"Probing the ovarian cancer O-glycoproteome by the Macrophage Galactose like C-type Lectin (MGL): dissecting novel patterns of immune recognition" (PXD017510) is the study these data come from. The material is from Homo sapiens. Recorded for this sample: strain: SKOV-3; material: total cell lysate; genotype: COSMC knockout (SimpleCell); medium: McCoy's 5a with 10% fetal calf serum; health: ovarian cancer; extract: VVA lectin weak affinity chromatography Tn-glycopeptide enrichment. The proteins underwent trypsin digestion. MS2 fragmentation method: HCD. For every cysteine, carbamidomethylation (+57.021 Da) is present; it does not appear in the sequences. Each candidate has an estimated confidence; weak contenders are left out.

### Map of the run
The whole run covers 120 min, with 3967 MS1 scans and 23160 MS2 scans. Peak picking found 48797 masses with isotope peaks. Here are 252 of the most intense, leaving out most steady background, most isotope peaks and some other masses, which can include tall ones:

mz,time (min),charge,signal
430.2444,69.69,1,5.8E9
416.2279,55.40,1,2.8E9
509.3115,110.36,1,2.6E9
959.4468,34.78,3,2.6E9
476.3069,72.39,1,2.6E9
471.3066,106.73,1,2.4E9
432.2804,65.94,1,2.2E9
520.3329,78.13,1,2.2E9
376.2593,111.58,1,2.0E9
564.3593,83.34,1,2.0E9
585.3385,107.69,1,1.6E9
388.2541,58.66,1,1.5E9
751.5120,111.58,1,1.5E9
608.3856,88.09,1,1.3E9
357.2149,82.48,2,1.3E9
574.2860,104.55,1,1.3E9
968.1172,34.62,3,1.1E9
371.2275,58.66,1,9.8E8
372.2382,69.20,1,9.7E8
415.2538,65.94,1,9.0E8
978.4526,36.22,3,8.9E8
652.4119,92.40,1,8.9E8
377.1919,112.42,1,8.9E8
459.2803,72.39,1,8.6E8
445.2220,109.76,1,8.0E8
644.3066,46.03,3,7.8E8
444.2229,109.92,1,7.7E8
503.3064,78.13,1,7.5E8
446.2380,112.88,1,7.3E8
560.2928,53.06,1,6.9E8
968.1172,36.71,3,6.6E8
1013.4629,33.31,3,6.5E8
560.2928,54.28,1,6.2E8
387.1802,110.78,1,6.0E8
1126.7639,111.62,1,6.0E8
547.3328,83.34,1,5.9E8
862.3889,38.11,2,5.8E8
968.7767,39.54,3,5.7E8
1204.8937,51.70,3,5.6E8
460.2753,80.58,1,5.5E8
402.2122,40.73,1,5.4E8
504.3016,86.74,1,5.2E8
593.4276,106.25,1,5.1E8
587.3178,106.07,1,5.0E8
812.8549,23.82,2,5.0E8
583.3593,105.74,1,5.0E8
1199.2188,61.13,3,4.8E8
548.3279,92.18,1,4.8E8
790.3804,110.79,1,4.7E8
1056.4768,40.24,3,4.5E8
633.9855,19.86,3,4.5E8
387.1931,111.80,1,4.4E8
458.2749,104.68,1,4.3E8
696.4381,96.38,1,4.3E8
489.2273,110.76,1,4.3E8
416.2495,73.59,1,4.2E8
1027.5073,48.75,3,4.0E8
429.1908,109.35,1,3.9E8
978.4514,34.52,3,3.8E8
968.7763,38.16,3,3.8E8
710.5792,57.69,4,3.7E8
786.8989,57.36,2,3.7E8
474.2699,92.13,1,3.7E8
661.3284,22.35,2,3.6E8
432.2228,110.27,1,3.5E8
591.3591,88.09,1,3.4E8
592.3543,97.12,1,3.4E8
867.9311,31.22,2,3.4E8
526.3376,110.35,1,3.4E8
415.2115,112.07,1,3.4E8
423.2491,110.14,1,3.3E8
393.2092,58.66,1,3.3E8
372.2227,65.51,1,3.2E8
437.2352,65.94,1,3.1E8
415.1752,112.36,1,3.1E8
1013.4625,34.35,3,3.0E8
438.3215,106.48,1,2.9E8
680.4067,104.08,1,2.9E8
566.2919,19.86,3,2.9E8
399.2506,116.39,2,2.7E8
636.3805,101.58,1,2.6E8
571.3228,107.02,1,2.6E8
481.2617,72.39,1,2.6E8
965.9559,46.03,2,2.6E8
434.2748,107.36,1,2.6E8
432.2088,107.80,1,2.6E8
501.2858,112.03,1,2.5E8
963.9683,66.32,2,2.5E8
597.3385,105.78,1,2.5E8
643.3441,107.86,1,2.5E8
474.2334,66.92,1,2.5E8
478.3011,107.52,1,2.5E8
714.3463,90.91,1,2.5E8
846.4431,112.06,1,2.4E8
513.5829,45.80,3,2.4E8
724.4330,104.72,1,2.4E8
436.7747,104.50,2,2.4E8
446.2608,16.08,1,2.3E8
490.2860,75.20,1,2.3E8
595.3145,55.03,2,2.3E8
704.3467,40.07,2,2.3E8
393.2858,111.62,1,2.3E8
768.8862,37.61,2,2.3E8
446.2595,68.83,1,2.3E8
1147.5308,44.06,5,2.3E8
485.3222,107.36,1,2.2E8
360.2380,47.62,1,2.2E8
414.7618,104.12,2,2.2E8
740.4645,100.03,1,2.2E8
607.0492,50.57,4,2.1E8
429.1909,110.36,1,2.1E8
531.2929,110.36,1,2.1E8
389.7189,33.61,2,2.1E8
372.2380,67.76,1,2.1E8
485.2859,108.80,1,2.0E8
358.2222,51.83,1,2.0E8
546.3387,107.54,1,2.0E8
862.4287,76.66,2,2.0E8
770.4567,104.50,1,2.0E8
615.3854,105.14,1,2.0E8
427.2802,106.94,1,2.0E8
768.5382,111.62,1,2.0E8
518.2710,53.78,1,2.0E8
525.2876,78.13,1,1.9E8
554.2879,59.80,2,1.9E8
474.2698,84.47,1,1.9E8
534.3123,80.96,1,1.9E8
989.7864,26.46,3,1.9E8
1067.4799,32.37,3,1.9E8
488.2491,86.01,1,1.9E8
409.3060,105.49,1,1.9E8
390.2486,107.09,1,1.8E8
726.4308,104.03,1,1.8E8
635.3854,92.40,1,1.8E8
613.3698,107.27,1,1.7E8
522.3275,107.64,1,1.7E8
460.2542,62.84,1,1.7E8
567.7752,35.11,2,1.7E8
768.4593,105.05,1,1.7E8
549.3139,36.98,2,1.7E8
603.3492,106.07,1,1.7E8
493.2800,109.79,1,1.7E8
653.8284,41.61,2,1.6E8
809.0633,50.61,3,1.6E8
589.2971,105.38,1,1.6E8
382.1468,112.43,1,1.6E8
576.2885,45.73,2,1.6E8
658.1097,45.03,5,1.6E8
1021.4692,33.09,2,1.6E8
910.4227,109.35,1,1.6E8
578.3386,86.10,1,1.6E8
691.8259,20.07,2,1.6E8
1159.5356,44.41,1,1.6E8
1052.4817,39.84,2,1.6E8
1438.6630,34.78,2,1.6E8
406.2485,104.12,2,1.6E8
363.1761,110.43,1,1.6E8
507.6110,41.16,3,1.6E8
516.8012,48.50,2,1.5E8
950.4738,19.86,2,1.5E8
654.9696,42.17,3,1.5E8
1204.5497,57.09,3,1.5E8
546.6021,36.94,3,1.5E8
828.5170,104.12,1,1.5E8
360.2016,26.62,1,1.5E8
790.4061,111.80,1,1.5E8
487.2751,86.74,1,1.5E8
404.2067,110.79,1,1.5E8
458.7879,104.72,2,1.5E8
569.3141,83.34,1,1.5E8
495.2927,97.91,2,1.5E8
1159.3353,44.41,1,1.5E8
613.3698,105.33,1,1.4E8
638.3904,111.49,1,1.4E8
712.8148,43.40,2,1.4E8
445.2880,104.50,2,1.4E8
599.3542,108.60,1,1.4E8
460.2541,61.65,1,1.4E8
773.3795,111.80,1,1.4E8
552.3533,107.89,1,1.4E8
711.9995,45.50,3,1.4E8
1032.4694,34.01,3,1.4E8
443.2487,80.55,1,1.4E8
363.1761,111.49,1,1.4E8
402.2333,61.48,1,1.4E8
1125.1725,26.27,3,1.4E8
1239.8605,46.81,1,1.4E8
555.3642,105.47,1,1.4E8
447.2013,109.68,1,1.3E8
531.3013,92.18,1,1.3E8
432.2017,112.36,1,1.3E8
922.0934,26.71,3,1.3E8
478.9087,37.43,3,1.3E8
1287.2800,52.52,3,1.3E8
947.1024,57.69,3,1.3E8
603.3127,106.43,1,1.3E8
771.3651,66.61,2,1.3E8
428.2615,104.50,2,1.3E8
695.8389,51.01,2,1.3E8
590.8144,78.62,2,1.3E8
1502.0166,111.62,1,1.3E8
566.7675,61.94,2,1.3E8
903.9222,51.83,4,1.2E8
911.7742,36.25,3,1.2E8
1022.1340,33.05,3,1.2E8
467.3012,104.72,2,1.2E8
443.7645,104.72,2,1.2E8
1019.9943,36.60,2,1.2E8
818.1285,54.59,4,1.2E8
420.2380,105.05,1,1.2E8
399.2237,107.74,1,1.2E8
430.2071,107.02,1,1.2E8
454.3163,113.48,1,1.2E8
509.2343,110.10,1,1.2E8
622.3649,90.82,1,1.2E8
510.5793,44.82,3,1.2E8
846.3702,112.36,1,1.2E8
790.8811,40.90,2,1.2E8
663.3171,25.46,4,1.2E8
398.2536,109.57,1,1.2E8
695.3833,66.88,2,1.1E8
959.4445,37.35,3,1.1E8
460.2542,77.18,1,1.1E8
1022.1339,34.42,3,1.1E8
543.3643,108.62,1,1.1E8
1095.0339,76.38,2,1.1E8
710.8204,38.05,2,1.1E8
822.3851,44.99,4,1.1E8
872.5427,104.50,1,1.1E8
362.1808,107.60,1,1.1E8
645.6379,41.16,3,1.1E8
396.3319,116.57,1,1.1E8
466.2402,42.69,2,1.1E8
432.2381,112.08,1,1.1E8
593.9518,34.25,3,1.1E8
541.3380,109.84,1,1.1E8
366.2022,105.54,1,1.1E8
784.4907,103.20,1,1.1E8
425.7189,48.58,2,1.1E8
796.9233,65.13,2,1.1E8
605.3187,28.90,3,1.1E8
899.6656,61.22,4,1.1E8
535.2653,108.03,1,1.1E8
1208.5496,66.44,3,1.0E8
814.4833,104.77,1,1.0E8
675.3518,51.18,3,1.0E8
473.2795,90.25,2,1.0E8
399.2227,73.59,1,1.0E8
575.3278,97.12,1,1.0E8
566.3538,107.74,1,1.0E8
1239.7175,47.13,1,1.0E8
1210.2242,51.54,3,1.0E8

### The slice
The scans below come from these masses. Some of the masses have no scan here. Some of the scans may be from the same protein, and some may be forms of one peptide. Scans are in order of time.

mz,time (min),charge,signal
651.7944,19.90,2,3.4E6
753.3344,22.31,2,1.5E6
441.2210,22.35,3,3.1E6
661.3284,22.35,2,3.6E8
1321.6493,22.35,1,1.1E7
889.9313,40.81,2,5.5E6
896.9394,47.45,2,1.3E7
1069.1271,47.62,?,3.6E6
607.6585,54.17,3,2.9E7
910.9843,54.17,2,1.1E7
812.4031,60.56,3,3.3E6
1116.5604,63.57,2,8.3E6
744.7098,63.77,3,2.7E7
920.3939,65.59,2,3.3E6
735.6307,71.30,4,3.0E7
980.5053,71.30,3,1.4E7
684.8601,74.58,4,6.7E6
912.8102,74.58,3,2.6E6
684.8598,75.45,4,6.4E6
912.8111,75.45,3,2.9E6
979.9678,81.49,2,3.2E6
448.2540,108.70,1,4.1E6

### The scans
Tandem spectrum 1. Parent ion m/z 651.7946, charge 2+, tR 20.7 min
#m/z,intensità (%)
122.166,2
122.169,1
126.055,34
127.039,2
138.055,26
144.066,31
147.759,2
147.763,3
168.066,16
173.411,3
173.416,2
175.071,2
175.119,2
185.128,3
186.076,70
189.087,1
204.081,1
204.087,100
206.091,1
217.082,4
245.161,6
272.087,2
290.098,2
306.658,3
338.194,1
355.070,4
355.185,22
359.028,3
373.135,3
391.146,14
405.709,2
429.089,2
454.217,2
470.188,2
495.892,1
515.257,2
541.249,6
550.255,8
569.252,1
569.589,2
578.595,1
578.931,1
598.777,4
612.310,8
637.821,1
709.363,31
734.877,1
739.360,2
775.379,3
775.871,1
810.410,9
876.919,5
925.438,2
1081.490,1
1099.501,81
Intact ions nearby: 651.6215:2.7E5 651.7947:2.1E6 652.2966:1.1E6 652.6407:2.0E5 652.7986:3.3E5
Peptide matches:
1. SSDTPPPGGER, carrying O-linked sugar of composition HexNAc1 (+203.079 Da) at an undetermined site: 90%
From: Lysyl oxidase homolog 1 (LOXL1, Q08397)
Peaks accounted for:
138.055: ox HexNAc fragment
144.066: ox HexNAc fragment
168.066: ox HexNAc-2H2O
175.071: b2
175.119: y1
186.076: ox HexNAc-H2O
189.087: int. DT-CO
204.087: ox HexNAc
217.082: int. DT
272.087: b3-H2O
290.098: b3
306.658: y6 2+
355.185: y7 2+
373.135: b4-H2O
391.146: b4
405.709: y8 2+
454.217: y9-H2O 2+
470.188: b5-H2O
515.257: y5
550.255: Y0 2+
612.310: y6
709.363: y7
810.410: y8
925.438: y9
1099.501: Y0

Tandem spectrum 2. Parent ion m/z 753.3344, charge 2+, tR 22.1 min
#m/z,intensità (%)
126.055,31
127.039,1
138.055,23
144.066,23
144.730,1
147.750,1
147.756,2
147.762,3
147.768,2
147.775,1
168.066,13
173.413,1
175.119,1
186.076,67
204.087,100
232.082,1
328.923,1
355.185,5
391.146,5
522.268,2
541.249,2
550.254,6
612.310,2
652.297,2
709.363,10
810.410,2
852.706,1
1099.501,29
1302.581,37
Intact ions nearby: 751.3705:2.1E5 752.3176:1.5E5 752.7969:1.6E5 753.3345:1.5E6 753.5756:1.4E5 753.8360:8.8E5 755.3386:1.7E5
Peptide matches:
1. SSDTPPPGGER with O-linked sugar of composition HexNAc2 (+406.159 Da) (unlocalised): 90%
From: Lysyl oxidase homolog 1 (LOXL1, Q08397)
Peaks accounted for:
138.055: ox HexNAc fragment
144.066: ox HexNAc fragment
168.066: ox HexNAc-2H2O
175.119: y1
186.076: ox HexNAc-H2O
204.087: ox HexNAc
355.185: y7 2+
391.146: b4
550.254: Y0 2+
612.310: y6
709.363: y7
810.410: y8
1099.501: Y0
1302.581: Y1

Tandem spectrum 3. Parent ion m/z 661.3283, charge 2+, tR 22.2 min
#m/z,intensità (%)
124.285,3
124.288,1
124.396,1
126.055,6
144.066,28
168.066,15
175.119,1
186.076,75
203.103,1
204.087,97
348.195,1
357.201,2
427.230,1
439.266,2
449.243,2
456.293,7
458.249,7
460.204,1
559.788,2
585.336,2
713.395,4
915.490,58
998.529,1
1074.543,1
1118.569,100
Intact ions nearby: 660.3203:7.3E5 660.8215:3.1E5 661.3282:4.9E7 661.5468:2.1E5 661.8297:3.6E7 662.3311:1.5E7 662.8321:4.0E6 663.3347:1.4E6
Peptide matches:
1. T(+203.08)T(+203.08)QEPLAR: 40%
From: Amyloid-beta precursor protein (APP, P05067), if the peptide is right
Peaks accounted for:
175.119: y1
348.195: y6-H2O 2+
357.201: y6 2+
439.266: y4-NH3
456.293: y4
585.336: y5
713.395: y6

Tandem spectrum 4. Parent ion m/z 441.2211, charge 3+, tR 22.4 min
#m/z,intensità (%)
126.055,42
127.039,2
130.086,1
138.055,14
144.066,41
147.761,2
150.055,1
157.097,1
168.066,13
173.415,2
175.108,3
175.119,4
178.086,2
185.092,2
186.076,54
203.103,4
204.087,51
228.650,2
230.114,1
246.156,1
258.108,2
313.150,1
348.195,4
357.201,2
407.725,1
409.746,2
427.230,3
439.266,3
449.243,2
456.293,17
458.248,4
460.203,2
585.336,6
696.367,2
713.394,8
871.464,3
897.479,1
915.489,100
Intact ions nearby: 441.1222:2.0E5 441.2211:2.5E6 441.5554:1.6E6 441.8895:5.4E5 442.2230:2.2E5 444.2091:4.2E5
Peptide matches:
1. TTQEPLAR with O-linked sugar of composition HexNAc2 (+406.159 Da); the site is not settled: 90%
From: Amyloid-beta precursor protein (APP, P05067)
Peaks accounted for:
138.055: ox HexNAc fragment
144.066: ox HexNAc fragment
168.066: ox HexNAc-2H2O
175.108: a2
175.119: y1
185.092: b2-H2O
186.076: ox HexNAc-H2O
203.103: b2
204.087: ox HexNAc
228.650: y4 2+
230.114: int. TQ
246.156: y2
258.108: int. QE
313.150: b3-H2O
348.195: y6-H2O 2+
357.201: y6 2+
407.725: y7 2+
439.266: y4-NH3
456.293: y4
458.248: Y0 2+
460.203: b4
585.336: y5
696.367: y6-NH3
713.394: y6
915.489: Y0

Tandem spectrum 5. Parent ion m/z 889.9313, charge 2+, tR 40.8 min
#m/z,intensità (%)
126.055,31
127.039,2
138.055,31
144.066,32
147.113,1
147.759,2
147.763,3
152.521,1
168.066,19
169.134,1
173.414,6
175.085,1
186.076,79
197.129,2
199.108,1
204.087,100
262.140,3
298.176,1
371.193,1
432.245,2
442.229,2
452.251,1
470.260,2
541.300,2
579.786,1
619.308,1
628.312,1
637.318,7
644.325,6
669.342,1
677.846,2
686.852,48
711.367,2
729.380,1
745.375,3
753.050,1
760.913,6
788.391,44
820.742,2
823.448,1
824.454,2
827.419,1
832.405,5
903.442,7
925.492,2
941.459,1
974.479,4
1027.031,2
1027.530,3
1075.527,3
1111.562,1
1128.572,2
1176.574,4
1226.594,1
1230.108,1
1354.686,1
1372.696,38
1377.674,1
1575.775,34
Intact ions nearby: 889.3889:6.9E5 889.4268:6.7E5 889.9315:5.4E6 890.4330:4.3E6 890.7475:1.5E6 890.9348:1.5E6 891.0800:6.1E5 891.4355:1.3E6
Peptide matches:
1. VPTTAASTPDAVDK, carrying O-linked sugar of composition HexNAc2 (+406.159 Da) at an undetermined site: 90%
From: a variant or close relative of Amyloid-beta precursor protein (APP, P05067)
Peaks accounted for:
138.055: ox HexNAc fragment
144.066: ox HexNAc fragment
147.113: y1
168.066: ox HexNAc-2H2O
169.134: a2
186.076: ox HexNAc-H2O
197.129: b2
199.108: int. PT
204.087: ox HexNAc
262.140: y2
298.176: b3
371.193: int. PTTA
432.245: y4
442.229: int. PTTAA
452.251: b5-H2O
470.260: b5
541.300: b6
579.786: y12-H2O 2+
628.312: y13-H2O 2+
637.318: y13 2+
644.325: y6
686.852: Y0 2+
711.367: b8-H2O
729.380: b8
745.375: y7
788.391: Y1 2+
832.405: y8
903.442: y9
941.459: b10
974.479: y10
1075.527: y11
1111.562: b12
1176.574: y12
1226.594: b13
1372.696: Y0
1575.775: Y1

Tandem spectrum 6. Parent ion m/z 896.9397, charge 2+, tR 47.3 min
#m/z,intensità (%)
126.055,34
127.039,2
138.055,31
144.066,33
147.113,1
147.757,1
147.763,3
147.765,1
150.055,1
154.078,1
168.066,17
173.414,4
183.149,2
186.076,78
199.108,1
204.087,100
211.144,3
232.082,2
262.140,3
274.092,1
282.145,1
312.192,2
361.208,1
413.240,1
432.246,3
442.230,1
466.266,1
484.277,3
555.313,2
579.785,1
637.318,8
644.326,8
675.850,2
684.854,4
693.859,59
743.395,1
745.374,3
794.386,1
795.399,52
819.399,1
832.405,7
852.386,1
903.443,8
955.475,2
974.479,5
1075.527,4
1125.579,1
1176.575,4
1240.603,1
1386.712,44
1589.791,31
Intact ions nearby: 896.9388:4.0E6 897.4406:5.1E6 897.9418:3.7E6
Peptide matches:
1. LPTTAASTPDAVDK and O-linked sugar of composition HexNAc2 (+406.159 Da), position not fixed by the fragments: 90%
From: Amyloid-beta precursor protein (APP, P05067)
Peaks accounted for:
138.055: ox HexNAc fragment
144.066: ox HexNAc fragment
147.113: y1
168.066: ox HexNAc-2H2O
183.149: a2
186.076: ox HexNAc-H2O
199.108: int. PT
204.087: ox HexNAc
211.144: b2
262.140: y2
312.192: b3
361.208: y3
413.240: b4
432.246: y4
442.230: int. PTTAA
466.266: b5-H2O
484.277: b5
555.313: b6
579.785: y12-H2O 2+
637.318: y13 2+
644.326: y6
693.859: Y0 2+
743.395: b8
745.374: y7
795.399: Y1 2+
832.405: y8
903.443: y9
955.475: b10
974.479: y10
1075.527: y11
1125.579: b12
1176.575: y12
1240.603: b13
1386.712: Y0
1589.791: Y1

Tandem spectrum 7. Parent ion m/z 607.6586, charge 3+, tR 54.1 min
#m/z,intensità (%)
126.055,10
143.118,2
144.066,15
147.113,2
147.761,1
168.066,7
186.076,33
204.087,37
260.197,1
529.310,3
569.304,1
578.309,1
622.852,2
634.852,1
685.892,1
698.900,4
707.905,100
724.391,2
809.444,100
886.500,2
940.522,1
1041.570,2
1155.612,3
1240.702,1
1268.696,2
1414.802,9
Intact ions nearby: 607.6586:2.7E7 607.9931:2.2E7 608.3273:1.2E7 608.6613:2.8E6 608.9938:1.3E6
Peptide matches:
1. GLTTRPGSGLT(+203.08)N(+203.08)IK: 25%
2. GLT(+203.08)T(+203.08)RPGSGLTNIK: 5%
The site of the modification is ambiguous.
From: Amyloid-beta precursor protein (APP, P05067), if the peptide is right
Fragments explained for the leading candidate:
143.118: a2
147.113: y1
260.197: y2
529.310: b5
940.522: b10

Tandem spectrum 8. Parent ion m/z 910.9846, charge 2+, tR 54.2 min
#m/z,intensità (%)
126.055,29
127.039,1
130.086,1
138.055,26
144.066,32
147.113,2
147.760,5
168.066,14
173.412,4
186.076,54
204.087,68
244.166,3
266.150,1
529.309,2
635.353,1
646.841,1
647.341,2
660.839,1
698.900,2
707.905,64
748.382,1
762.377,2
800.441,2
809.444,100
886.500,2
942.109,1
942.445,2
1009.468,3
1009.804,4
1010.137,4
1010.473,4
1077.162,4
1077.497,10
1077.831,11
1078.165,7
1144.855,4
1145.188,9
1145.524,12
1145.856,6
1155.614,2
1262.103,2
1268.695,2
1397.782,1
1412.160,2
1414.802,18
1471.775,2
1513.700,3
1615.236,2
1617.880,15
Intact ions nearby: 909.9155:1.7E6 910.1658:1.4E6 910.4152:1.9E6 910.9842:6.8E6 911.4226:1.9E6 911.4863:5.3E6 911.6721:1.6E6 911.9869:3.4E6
Peptide matches: none found

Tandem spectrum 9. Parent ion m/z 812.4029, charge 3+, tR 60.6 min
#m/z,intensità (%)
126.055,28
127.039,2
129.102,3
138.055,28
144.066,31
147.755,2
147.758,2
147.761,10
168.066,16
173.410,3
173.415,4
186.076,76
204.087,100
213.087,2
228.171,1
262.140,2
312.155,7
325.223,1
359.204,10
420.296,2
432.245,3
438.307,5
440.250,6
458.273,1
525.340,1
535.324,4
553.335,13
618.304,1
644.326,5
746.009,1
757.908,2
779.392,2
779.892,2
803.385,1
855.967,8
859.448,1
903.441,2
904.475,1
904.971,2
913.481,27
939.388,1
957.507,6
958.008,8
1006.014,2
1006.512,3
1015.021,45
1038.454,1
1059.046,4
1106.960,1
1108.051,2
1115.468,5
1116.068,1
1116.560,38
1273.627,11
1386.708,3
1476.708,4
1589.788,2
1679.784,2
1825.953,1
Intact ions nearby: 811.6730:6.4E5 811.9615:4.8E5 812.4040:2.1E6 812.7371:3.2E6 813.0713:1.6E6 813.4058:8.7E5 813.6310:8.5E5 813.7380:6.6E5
Peptide matches:
1. DPVKLPTTAASTPDAVDK plus O-linked sugar of composition HexNAc3 (+609.238 Da), site not determined: 90%
From: Amyloid-beta precursor protein (APP, P05067)
Peaks accounted for:
129.102: y1-H2O
138.055: ox HexNAc fragment
144.066: ox HexNAc fragment
168.066: ox HexNAc-2H2O
186.076: ox HexNAc-H2O
204.087: ox HexNAc
213.087: b2
228.171: int. VK
262.140: y2
312.155: b3
325.223: int. PVK
432.245: y4
438.307: int. PVKL
440.250: b4
525.340: a5
535.324: b5-H2O
553.335: b5
644.326: y6
757.908: y15 2+
855.967: y17 2+
903.441: y9
913.481: Y0 2+
1015.021: Y1 2+
1273.627: y13
1386.708: y14
1825.953: Y0

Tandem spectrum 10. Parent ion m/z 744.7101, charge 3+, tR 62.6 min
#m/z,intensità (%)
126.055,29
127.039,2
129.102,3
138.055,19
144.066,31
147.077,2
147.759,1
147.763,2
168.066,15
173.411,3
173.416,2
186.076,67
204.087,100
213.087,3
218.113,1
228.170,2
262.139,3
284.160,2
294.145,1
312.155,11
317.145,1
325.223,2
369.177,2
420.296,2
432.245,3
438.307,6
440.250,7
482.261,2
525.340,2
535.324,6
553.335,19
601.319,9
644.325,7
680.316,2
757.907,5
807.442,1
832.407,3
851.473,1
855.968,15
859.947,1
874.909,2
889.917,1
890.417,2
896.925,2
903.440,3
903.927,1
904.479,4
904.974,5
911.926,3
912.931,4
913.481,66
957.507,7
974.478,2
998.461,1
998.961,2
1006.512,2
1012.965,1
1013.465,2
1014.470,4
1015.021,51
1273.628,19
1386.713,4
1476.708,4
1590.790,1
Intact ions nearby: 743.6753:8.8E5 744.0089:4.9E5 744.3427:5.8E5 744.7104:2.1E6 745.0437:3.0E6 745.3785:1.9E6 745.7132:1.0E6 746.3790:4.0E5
Peptide matches:
1. DPVKLPTTAASTPDAVDK plus O-linked sugar of composition HexNAc2 (+406.159 Da), site not determined: 90%
From: Amyloid-beta precursor protein (APP, P05067)
Peaks accounted for:
129.102: y1-H2O
138.055: ox HexNAc fragment
144.066: ox HexNAc fragment
168.066: ox HexNAc-2H2O
186.076: ox HexNAc-H2O
204.087: ox HexNAc
213.087: b2
228.170: int. VK
262.139: y2
284.160: a3
294.145: b3-H2O
312.155: b3
325.223: int. PVK
432.245: y4
438.307: int. PVKL
440.250: b4
525.340: a5
535.324: b5-H2O
553.335: b5
644.325: y6
757.907: y15 2+
807.442: y16 2+
832.407: y8
855.968: y17 2+
903.440: y9
913.481: Y0 2+
974.478: y10
1015.021: Y1 2+
1273.628: y13
1386.713: y14

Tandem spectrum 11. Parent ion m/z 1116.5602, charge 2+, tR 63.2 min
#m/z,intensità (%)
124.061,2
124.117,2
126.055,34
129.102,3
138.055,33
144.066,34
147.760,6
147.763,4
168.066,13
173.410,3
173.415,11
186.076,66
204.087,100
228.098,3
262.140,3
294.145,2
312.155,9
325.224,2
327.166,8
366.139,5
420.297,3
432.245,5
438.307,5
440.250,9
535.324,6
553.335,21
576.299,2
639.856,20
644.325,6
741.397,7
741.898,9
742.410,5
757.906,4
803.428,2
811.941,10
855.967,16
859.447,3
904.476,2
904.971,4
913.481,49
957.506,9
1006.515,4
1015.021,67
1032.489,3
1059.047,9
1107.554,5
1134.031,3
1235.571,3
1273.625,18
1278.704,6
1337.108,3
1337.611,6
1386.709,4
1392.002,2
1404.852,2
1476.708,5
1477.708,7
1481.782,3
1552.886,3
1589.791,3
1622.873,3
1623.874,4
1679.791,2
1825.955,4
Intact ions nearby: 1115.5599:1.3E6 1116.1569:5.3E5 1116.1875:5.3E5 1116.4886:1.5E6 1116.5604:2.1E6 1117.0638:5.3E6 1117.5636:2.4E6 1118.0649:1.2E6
Peptide matches:
1. DPVKLPTTAAS(+203.08)T(+203.08)PDAVDK: 10%
2. DPVKLPTT(+203.08)AAST(+203.08)PDAVDK: 5%
3. DPVKLPT(+203.08)TAAST(+203.08)PDAVDK: 5%
The site of the modification is ambiguous.
From: Amyloid-beta precursor protein (APP, P05067), if the peptide is right
Fragments explained for the leading candidate:
129.102: y1-H2O
262.140: y2
294.145: b3-H2O
312.155: b3
432.245: y4
440.250: b4
535.324: b5-H2O
553.335: b5
644.325: y6
1059.047: y17 2+
1107.554: prec-H2O 2+
1679.791: y13

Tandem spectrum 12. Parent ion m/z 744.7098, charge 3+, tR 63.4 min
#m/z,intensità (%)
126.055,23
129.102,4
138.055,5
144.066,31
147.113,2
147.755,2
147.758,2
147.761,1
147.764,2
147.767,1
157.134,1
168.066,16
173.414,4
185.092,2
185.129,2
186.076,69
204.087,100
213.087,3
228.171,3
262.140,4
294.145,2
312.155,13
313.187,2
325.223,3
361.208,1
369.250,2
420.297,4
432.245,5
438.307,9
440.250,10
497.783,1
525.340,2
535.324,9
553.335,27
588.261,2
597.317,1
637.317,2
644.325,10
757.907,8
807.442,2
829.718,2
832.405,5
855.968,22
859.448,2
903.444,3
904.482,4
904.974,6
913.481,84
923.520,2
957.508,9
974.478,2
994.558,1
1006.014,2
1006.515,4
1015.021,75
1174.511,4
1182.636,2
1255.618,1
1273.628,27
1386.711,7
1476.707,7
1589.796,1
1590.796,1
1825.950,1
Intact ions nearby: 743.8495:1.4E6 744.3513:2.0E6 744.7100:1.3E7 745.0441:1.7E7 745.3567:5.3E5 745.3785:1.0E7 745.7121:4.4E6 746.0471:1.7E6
Peptide matches:
1. DPVKLPT(+203.08)T(+203.08)AASTPDAVDK: 35%
2. DPVKLPTTAAS(+203.08)T(+203.08)PDAVDK: 5%
The site of the modification is ambiguous.
From: Amyloid-beta precursor protein (APP, P05067), if the peptide is right
Fragments explained for the leading candidate:
129.102: y1-H2O
147.113: y1
185.092: a2
213.087: b2
262.140: y2
294.145: b3-H2O
312.155: b3
361.208: y3
432.245: y4
440.250: b4
525.340: a5
535.324: b5-H2O
553.335: b5
644.325: y6
832.405: y8
903.444: y9
974.478: y10

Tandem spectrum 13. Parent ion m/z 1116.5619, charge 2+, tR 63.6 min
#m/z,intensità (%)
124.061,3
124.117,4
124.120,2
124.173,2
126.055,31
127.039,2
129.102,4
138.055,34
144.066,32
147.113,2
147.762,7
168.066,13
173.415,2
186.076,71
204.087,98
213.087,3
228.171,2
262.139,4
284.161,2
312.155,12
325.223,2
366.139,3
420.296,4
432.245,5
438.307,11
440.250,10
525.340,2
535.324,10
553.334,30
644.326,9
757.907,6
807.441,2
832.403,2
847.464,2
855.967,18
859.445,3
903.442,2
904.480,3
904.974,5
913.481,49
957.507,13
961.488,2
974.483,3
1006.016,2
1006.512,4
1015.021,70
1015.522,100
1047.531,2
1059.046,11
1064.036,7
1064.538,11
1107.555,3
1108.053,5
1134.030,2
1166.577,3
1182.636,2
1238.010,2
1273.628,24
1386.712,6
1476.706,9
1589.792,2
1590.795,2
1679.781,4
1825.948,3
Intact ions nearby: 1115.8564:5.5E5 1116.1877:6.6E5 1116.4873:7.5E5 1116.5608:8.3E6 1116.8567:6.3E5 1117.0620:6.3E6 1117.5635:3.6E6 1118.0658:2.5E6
Peptide matches:
1. DPVKLPT(+203.08)T(+203.08)AASTPDAVDK: 40%
From: Amyloid-beta precursor protein (APP, P05067), if the peptide is right
Peaks accounted for:
129.102: y1-H2O
147.113: y1
213.087: b2
262.139: y2
284.161: a3
312.155: b3
432.245: y4
440.250: b4
525.340: a5
535.324: b5-H2O
553.334: b5
644.326: y6
832.403: y8
903.442: y9
974.483: y10
1059.046: y17 2+
1107.555: prec-H2O 2+
1108.053: prec-NH3 2+
1679.781: y13

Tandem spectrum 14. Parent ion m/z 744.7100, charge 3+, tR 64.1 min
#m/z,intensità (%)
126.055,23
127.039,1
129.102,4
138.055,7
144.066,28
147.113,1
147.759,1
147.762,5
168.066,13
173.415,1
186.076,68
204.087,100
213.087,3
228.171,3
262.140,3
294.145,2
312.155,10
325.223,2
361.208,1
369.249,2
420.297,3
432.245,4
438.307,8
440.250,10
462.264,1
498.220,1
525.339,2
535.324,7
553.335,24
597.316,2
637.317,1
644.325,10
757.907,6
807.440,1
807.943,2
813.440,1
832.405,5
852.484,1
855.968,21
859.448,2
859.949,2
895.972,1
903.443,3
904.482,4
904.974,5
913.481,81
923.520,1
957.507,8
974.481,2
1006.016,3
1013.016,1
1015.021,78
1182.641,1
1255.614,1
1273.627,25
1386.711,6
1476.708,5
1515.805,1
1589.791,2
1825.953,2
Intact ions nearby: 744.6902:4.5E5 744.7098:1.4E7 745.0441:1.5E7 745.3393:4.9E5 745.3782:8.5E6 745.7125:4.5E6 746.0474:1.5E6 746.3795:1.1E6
Peptide matches:
1. DPVKLPTTAASTPDAVDK with O-linked sugar of composition HexNAc2 (+406.159 Da) (unlocalised): 90%
From: Amyloid-beta precursor protein (APP, P05067)
Peaks accounted for:
129.102: y1-H2O
138.055: ox HexNAc fragment
144.066: ox HexNAc fragment
147.113: y1
168.066: ox HexNAc-2H2O
186.076: ox HexNAc-H2O
204.087: ox HexNAc
213.087: b2
228.171: int. VK
262.140: y2
294.145: b3-H2O
312.155: b3
325.223: int. PVK
361.208: y3
432.245: y4
438.307: int. PVKL
440.250: b4
462.264: b9 2+
498.220: int. PDAVD
525.339: a5
535.324: b5-H2O
553.335: b5
637.317: y13 2+
644.325: y6
757.907: y15 2+
807.440: y16 2+
807.943: y16 2+ isotope
832.405: y8
852.484: b8
855.968: y17 2+
903.443: y9
913.481: Y0 2+
923.520: b9
974.481: y10
1015.021: Y1 2+
1182.641: b12
1255.614: y13-H2O
1273.627: y13
1386.711: y14
1825.953: Y0

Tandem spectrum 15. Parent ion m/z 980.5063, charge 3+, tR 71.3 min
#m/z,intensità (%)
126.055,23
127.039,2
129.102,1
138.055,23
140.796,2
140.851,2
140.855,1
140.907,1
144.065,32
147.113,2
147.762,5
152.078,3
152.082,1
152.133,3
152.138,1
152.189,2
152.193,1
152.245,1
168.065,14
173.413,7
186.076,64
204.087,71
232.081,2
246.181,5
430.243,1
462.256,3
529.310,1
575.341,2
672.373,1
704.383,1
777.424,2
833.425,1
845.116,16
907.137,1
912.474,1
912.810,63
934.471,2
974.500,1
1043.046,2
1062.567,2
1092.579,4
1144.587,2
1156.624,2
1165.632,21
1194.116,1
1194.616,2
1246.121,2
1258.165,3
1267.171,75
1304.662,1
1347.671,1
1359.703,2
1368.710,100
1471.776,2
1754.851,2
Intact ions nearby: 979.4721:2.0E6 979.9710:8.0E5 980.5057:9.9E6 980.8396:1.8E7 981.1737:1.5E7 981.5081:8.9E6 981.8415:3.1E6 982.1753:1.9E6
Peptide matches:
1. GLTTRPGSGLTNIKTEEISEVK and O-linked sugar of composition HexNAc3 (+609.238 Da), position not fixed by the fragments: 90%
From: Amyloid-beta precursor protein (APP, P05067)
Peaks accounted for:
129.102: y1-H2O
138.055: ox HexNAc fragment
144.065: ox HexNAc fragment
147.113: y1
168.065: ox HexNAc-2H2O
186.076: ox HexNAc-H2O
204.087: ox HexNAc
246.181: y2
462.256: y4
529.310: b5
575.341: y5
704.383: y6
777.424: Y0 3+
833.425: y7
845.116: Y1 3+
934.471: y8
1043.046: b20 2+
1062.567: y9
1092.579: b21 2+
1165.632: Y0 2+
1267.171: Y1 2+

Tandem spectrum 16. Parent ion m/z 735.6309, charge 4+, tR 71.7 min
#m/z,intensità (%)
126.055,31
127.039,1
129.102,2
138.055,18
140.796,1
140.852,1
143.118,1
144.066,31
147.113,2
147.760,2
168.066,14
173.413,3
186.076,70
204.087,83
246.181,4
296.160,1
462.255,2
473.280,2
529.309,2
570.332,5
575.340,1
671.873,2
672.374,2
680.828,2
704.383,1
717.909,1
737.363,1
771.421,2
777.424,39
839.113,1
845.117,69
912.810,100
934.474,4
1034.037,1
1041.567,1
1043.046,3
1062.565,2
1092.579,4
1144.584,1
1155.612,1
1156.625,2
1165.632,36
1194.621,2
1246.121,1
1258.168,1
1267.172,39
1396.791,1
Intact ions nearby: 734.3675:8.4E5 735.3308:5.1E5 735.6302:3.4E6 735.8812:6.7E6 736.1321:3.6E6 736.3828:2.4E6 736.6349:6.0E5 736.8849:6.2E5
Peptide matches:
1. GLTTRPGSGLTNIKTEEISEVK with O-linked sugar of composition HexNAc3 (+609.238 Da); the site is not settled: 90%
From: Amyloid-beta precursor protein (APP, P05067)
Peaks accounted for:
129.102: y1-H2O
138.055: ox HexNAc fragment
143.118: a2
144.066: ox HexNAc fragment
147.113: y1
168.066: ox HexNAc-2H2O
186.076: ox HexNAc-H2O
204.087: ox HexNAc
246.181: y2
462.255: y4
529.309: b5
575.340: y5
704.383: y6
777.424: Y0 3+
845.117: Y1 3+
934.474: y8
1034.037: b20-H2O 2+
1041.567: b11
1043.046: b20 2+
1062.565: y9
1092.579: b21 2+
1155.612: b12
1165.632: Y0 2+
1267.172: Y1 2+
1396.791: b14

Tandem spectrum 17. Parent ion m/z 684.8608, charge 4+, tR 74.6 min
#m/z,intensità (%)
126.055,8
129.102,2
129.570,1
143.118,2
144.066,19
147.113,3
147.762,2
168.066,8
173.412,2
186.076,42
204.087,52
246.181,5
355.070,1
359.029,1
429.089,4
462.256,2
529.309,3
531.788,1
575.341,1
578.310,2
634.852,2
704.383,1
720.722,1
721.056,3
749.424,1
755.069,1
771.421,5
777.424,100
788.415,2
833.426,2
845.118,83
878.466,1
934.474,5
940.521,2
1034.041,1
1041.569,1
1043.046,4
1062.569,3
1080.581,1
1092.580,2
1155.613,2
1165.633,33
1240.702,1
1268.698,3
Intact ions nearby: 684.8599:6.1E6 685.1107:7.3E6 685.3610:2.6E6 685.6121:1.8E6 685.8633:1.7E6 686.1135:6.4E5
Peptide matches:
1. GLTTRPGSGLT(+203.08)N(+203.08)IKTEEISEVK: 25%
From: Amyloid-beta precursor protein (APP, P05067), if the peptide is right
Peaks accounted for:
129.102: y1-H2O
143.118: a2
147.113: y1
246.181: y2
462.256: y4
529.309: b5
531.788: y9 2+
575.341: y5
704.383: y6
833.426: y7
934.474: y8
940.521: b10
1062.569: y9

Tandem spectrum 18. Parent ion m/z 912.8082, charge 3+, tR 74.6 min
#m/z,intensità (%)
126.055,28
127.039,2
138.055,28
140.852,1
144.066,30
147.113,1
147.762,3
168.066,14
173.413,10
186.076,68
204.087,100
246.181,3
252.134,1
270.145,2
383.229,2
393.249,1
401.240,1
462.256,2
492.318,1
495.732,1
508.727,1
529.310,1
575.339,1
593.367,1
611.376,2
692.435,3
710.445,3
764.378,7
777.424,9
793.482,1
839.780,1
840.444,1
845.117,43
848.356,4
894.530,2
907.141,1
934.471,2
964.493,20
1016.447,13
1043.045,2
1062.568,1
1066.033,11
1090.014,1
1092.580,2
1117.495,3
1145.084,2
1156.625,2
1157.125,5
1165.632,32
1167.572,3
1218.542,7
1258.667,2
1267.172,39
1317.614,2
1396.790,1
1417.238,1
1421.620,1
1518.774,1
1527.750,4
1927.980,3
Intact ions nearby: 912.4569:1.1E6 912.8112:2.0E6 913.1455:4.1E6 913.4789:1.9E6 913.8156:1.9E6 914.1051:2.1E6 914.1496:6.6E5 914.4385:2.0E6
Peptide matches: no peptide assigned

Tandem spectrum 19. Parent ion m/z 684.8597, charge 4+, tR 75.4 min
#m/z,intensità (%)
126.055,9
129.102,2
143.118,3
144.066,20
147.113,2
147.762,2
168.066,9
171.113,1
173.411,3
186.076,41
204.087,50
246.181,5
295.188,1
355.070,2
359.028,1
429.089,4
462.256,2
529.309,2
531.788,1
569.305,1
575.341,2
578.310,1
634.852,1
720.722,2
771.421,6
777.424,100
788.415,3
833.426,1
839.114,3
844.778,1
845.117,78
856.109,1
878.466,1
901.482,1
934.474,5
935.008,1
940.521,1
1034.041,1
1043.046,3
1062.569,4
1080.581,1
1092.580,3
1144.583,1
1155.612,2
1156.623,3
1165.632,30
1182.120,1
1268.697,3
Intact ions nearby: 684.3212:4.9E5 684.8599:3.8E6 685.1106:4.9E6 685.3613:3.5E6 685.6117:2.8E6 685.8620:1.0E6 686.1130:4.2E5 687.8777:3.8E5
Peptide matches: none found

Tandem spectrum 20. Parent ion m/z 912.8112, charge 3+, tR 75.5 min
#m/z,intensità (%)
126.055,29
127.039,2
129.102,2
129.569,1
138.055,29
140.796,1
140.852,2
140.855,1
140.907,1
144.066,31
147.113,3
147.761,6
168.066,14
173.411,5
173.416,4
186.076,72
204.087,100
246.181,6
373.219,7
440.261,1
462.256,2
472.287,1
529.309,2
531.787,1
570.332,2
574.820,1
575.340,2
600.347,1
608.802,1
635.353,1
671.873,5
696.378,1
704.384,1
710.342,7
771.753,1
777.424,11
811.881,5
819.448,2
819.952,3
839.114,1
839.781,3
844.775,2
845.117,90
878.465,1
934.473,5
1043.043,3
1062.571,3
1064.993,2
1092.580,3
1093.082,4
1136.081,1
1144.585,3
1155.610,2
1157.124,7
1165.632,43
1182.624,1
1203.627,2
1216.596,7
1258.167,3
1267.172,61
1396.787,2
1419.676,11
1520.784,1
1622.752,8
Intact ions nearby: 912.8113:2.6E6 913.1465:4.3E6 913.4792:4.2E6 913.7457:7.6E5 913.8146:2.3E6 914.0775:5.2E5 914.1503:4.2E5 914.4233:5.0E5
Peptide matches:
1. GLTTRPGSGLTNIKTEEISEVK plus O-linked sugar of composition HexNAc2 (+406.159 Da), site not determined: 90%
From: Amyloid-beta precursor protein (APP, P05067)
Peaks accounted for:
129.102: y1-H2O
138.055: ox HexNAc fragment
144.066: ox HexNAc fragment
147.113: y1
168.066: ox HexNAc-2H2O
186.076: ox HexNAc-H2O
204.087: ox HexNAc
246.181: y2
462.256: y4
472.287: int. LTTR
529.309: b5
531.787: y9 2+
575.340: y5
704.384: y6
777.424: Y0 3+
845.117: Y1 3+
878.465: b17 2+
934.473: y8
1043.043: b20 2+
1062.571: y9
1092.580: b21 2+
1093.082: b21 2+ isotope
1155.610: b12
1165.632: Y0 2+
1267.172: Y1 2+
1396.787: b14

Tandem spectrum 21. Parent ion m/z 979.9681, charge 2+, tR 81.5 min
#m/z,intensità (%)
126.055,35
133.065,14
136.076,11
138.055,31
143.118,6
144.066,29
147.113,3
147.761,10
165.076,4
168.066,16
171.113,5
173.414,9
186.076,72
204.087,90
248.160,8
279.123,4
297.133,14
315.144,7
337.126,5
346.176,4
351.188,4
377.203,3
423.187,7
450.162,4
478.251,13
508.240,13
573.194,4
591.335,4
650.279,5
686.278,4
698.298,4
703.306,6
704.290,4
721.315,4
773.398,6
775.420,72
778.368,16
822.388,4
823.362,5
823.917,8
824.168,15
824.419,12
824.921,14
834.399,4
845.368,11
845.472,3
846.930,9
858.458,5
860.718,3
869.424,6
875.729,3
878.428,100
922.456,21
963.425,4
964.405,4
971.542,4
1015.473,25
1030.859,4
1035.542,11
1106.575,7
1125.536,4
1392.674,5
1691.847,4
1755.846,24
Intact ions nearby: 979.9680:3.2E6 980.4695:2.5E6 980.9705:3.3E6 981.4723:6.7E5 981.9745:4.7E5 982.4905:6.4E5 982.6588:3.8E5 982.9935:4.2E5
Peptide matches:
1. ISYGNDALM(+15.99)PSLTETK + O-linked sugar of composition HexNAc1 (+203.079 Da) (site open): 90%
From: Amyloid-beta precursor protein (APP, P05067)
Peaks accounted for:
136.076: imm. Y
138.055: ox HexNAc fragment
144.066: ox HexNAc fragment
147.113: y1
168.066: ox HexNAc-2H2O
186.076: ox HexNAc-H2O
204.087: ox HexNAc
248.160: y2
346.176: b3-H2O
377.203: y3
450.162: int. YGND
478.251: y4
591.335: y5
650.279: b6
703.306: b7-H2O
704.290: b7-NH3
721.315: b7
775.420: y7
778.368: y14 2+
834.399: b8
858.458: y8-CH4SO
878.428: Y0 2+
922.456: y8
963.425: b9-H2O
964.405: b9-NH3
971.542: y9-CH4SO
1035.542: y9
1106.575: y10
1392.674: y13
1755.846: Y0

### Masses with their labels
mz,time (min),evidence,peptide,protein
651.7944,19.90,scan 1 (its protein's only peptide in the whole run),SSDTPPPGGER with O-linked sugar of composition HexNAc1 (+203.079 Da) (unlocalised),LOXL1 (rests on one peptide)
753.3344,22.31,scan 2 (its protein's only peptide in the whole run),"SSDTPPPGGER, carrying O-linked sugar of composition HexNAc2 (+406.159 Da) at an undetermined site",LOXL1 (rests on one peptide)
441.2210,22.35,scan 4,"TTQEPLAR plus O-linked sugar of composition HexNAc2 (+406.159 Da), site not determined",APP
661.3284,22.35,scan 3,T(+203.08)T(+203.08)QEPLAR (only a guess),"APP, if the peptide is right"
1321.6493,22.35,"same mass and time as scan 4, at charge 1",TTQEPLAR + O-linked sugar of composition HexNAc2 (+406.159 Da) (site open),APP
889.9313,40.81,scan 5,"VPTTAASTPDAVDK plus O-linked sugar of composition HexNAc2 (+406.159 Da), site not determined",a variant or close relative of APP
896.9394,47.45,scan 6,"LPTTAASTPDAVDK plus O-linked sugar of composition HexNAc2 (+406.159 Da), site not determined",APP
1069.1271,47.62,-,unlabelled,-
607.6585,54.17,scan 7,GLTTRPGSGLT(+203.08)N(+203.08)IK (only a guess),"APP, if the peptide is right"
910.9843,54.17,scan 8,unlabelled,-
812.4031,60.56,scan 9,"DPVKLPTTAASTPDAVDK and O-linked sugar of composition HexNAc3 (+609.238 Da), position not fixed by the fragments",APP
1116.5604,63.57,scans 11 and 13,DPVKLPT(+203.08)T(+203.08)AASTPDAVDK (only a guess),"APP, if the peptide is right"
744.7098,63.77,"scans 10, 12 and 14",DPVKLPTTAASTPDAVDK + O-linked sugar of composition HexNAc2 (+406.159 Da) (site open),APP
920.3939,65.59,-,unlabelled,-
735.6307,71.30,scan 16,"GLTTRPGSGLTNIKTEEISEVK plus O-linked sugar of composition HexNAc3 (+609.238 Da), site not determined",APP
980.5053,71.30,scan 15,GLTTRPGSGLTNIKTEEISEVK + O-linked sugar of composition HexNAc3 (+609.238 Da) (site open),APP
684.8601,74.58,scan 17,GLTTRPGSGLT(+203.08)N(+203.08)IKTEEISEVK (only a guess),"APP, if the peptide is right"
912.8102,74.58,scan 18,unlabelled,-
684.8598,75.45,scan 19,unlabelled,-
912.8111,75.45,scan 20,"GLTTRPGSGLTNIKTEEISEVK, carrying O-linked sugar of composition HexNAc2 (+406.159 Da) at an undetermined site",APP
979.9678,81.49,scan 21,ISYGNDALM(+15.99)PSLTETK with O-linked sugar of composition HexNAc1 (+203.079 Da); the site is not settled,APP
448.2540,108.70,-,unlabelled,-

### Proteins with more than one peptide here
- Scans 4, 5, 6, 9, 10, 14, 15, 16, 20 and 21: 6 peptides of Amyloid-beta precursor protein (APP, P05067) or of its close relatives. Scans 3, 7, 11, 12, 13 and 17 may belong here too.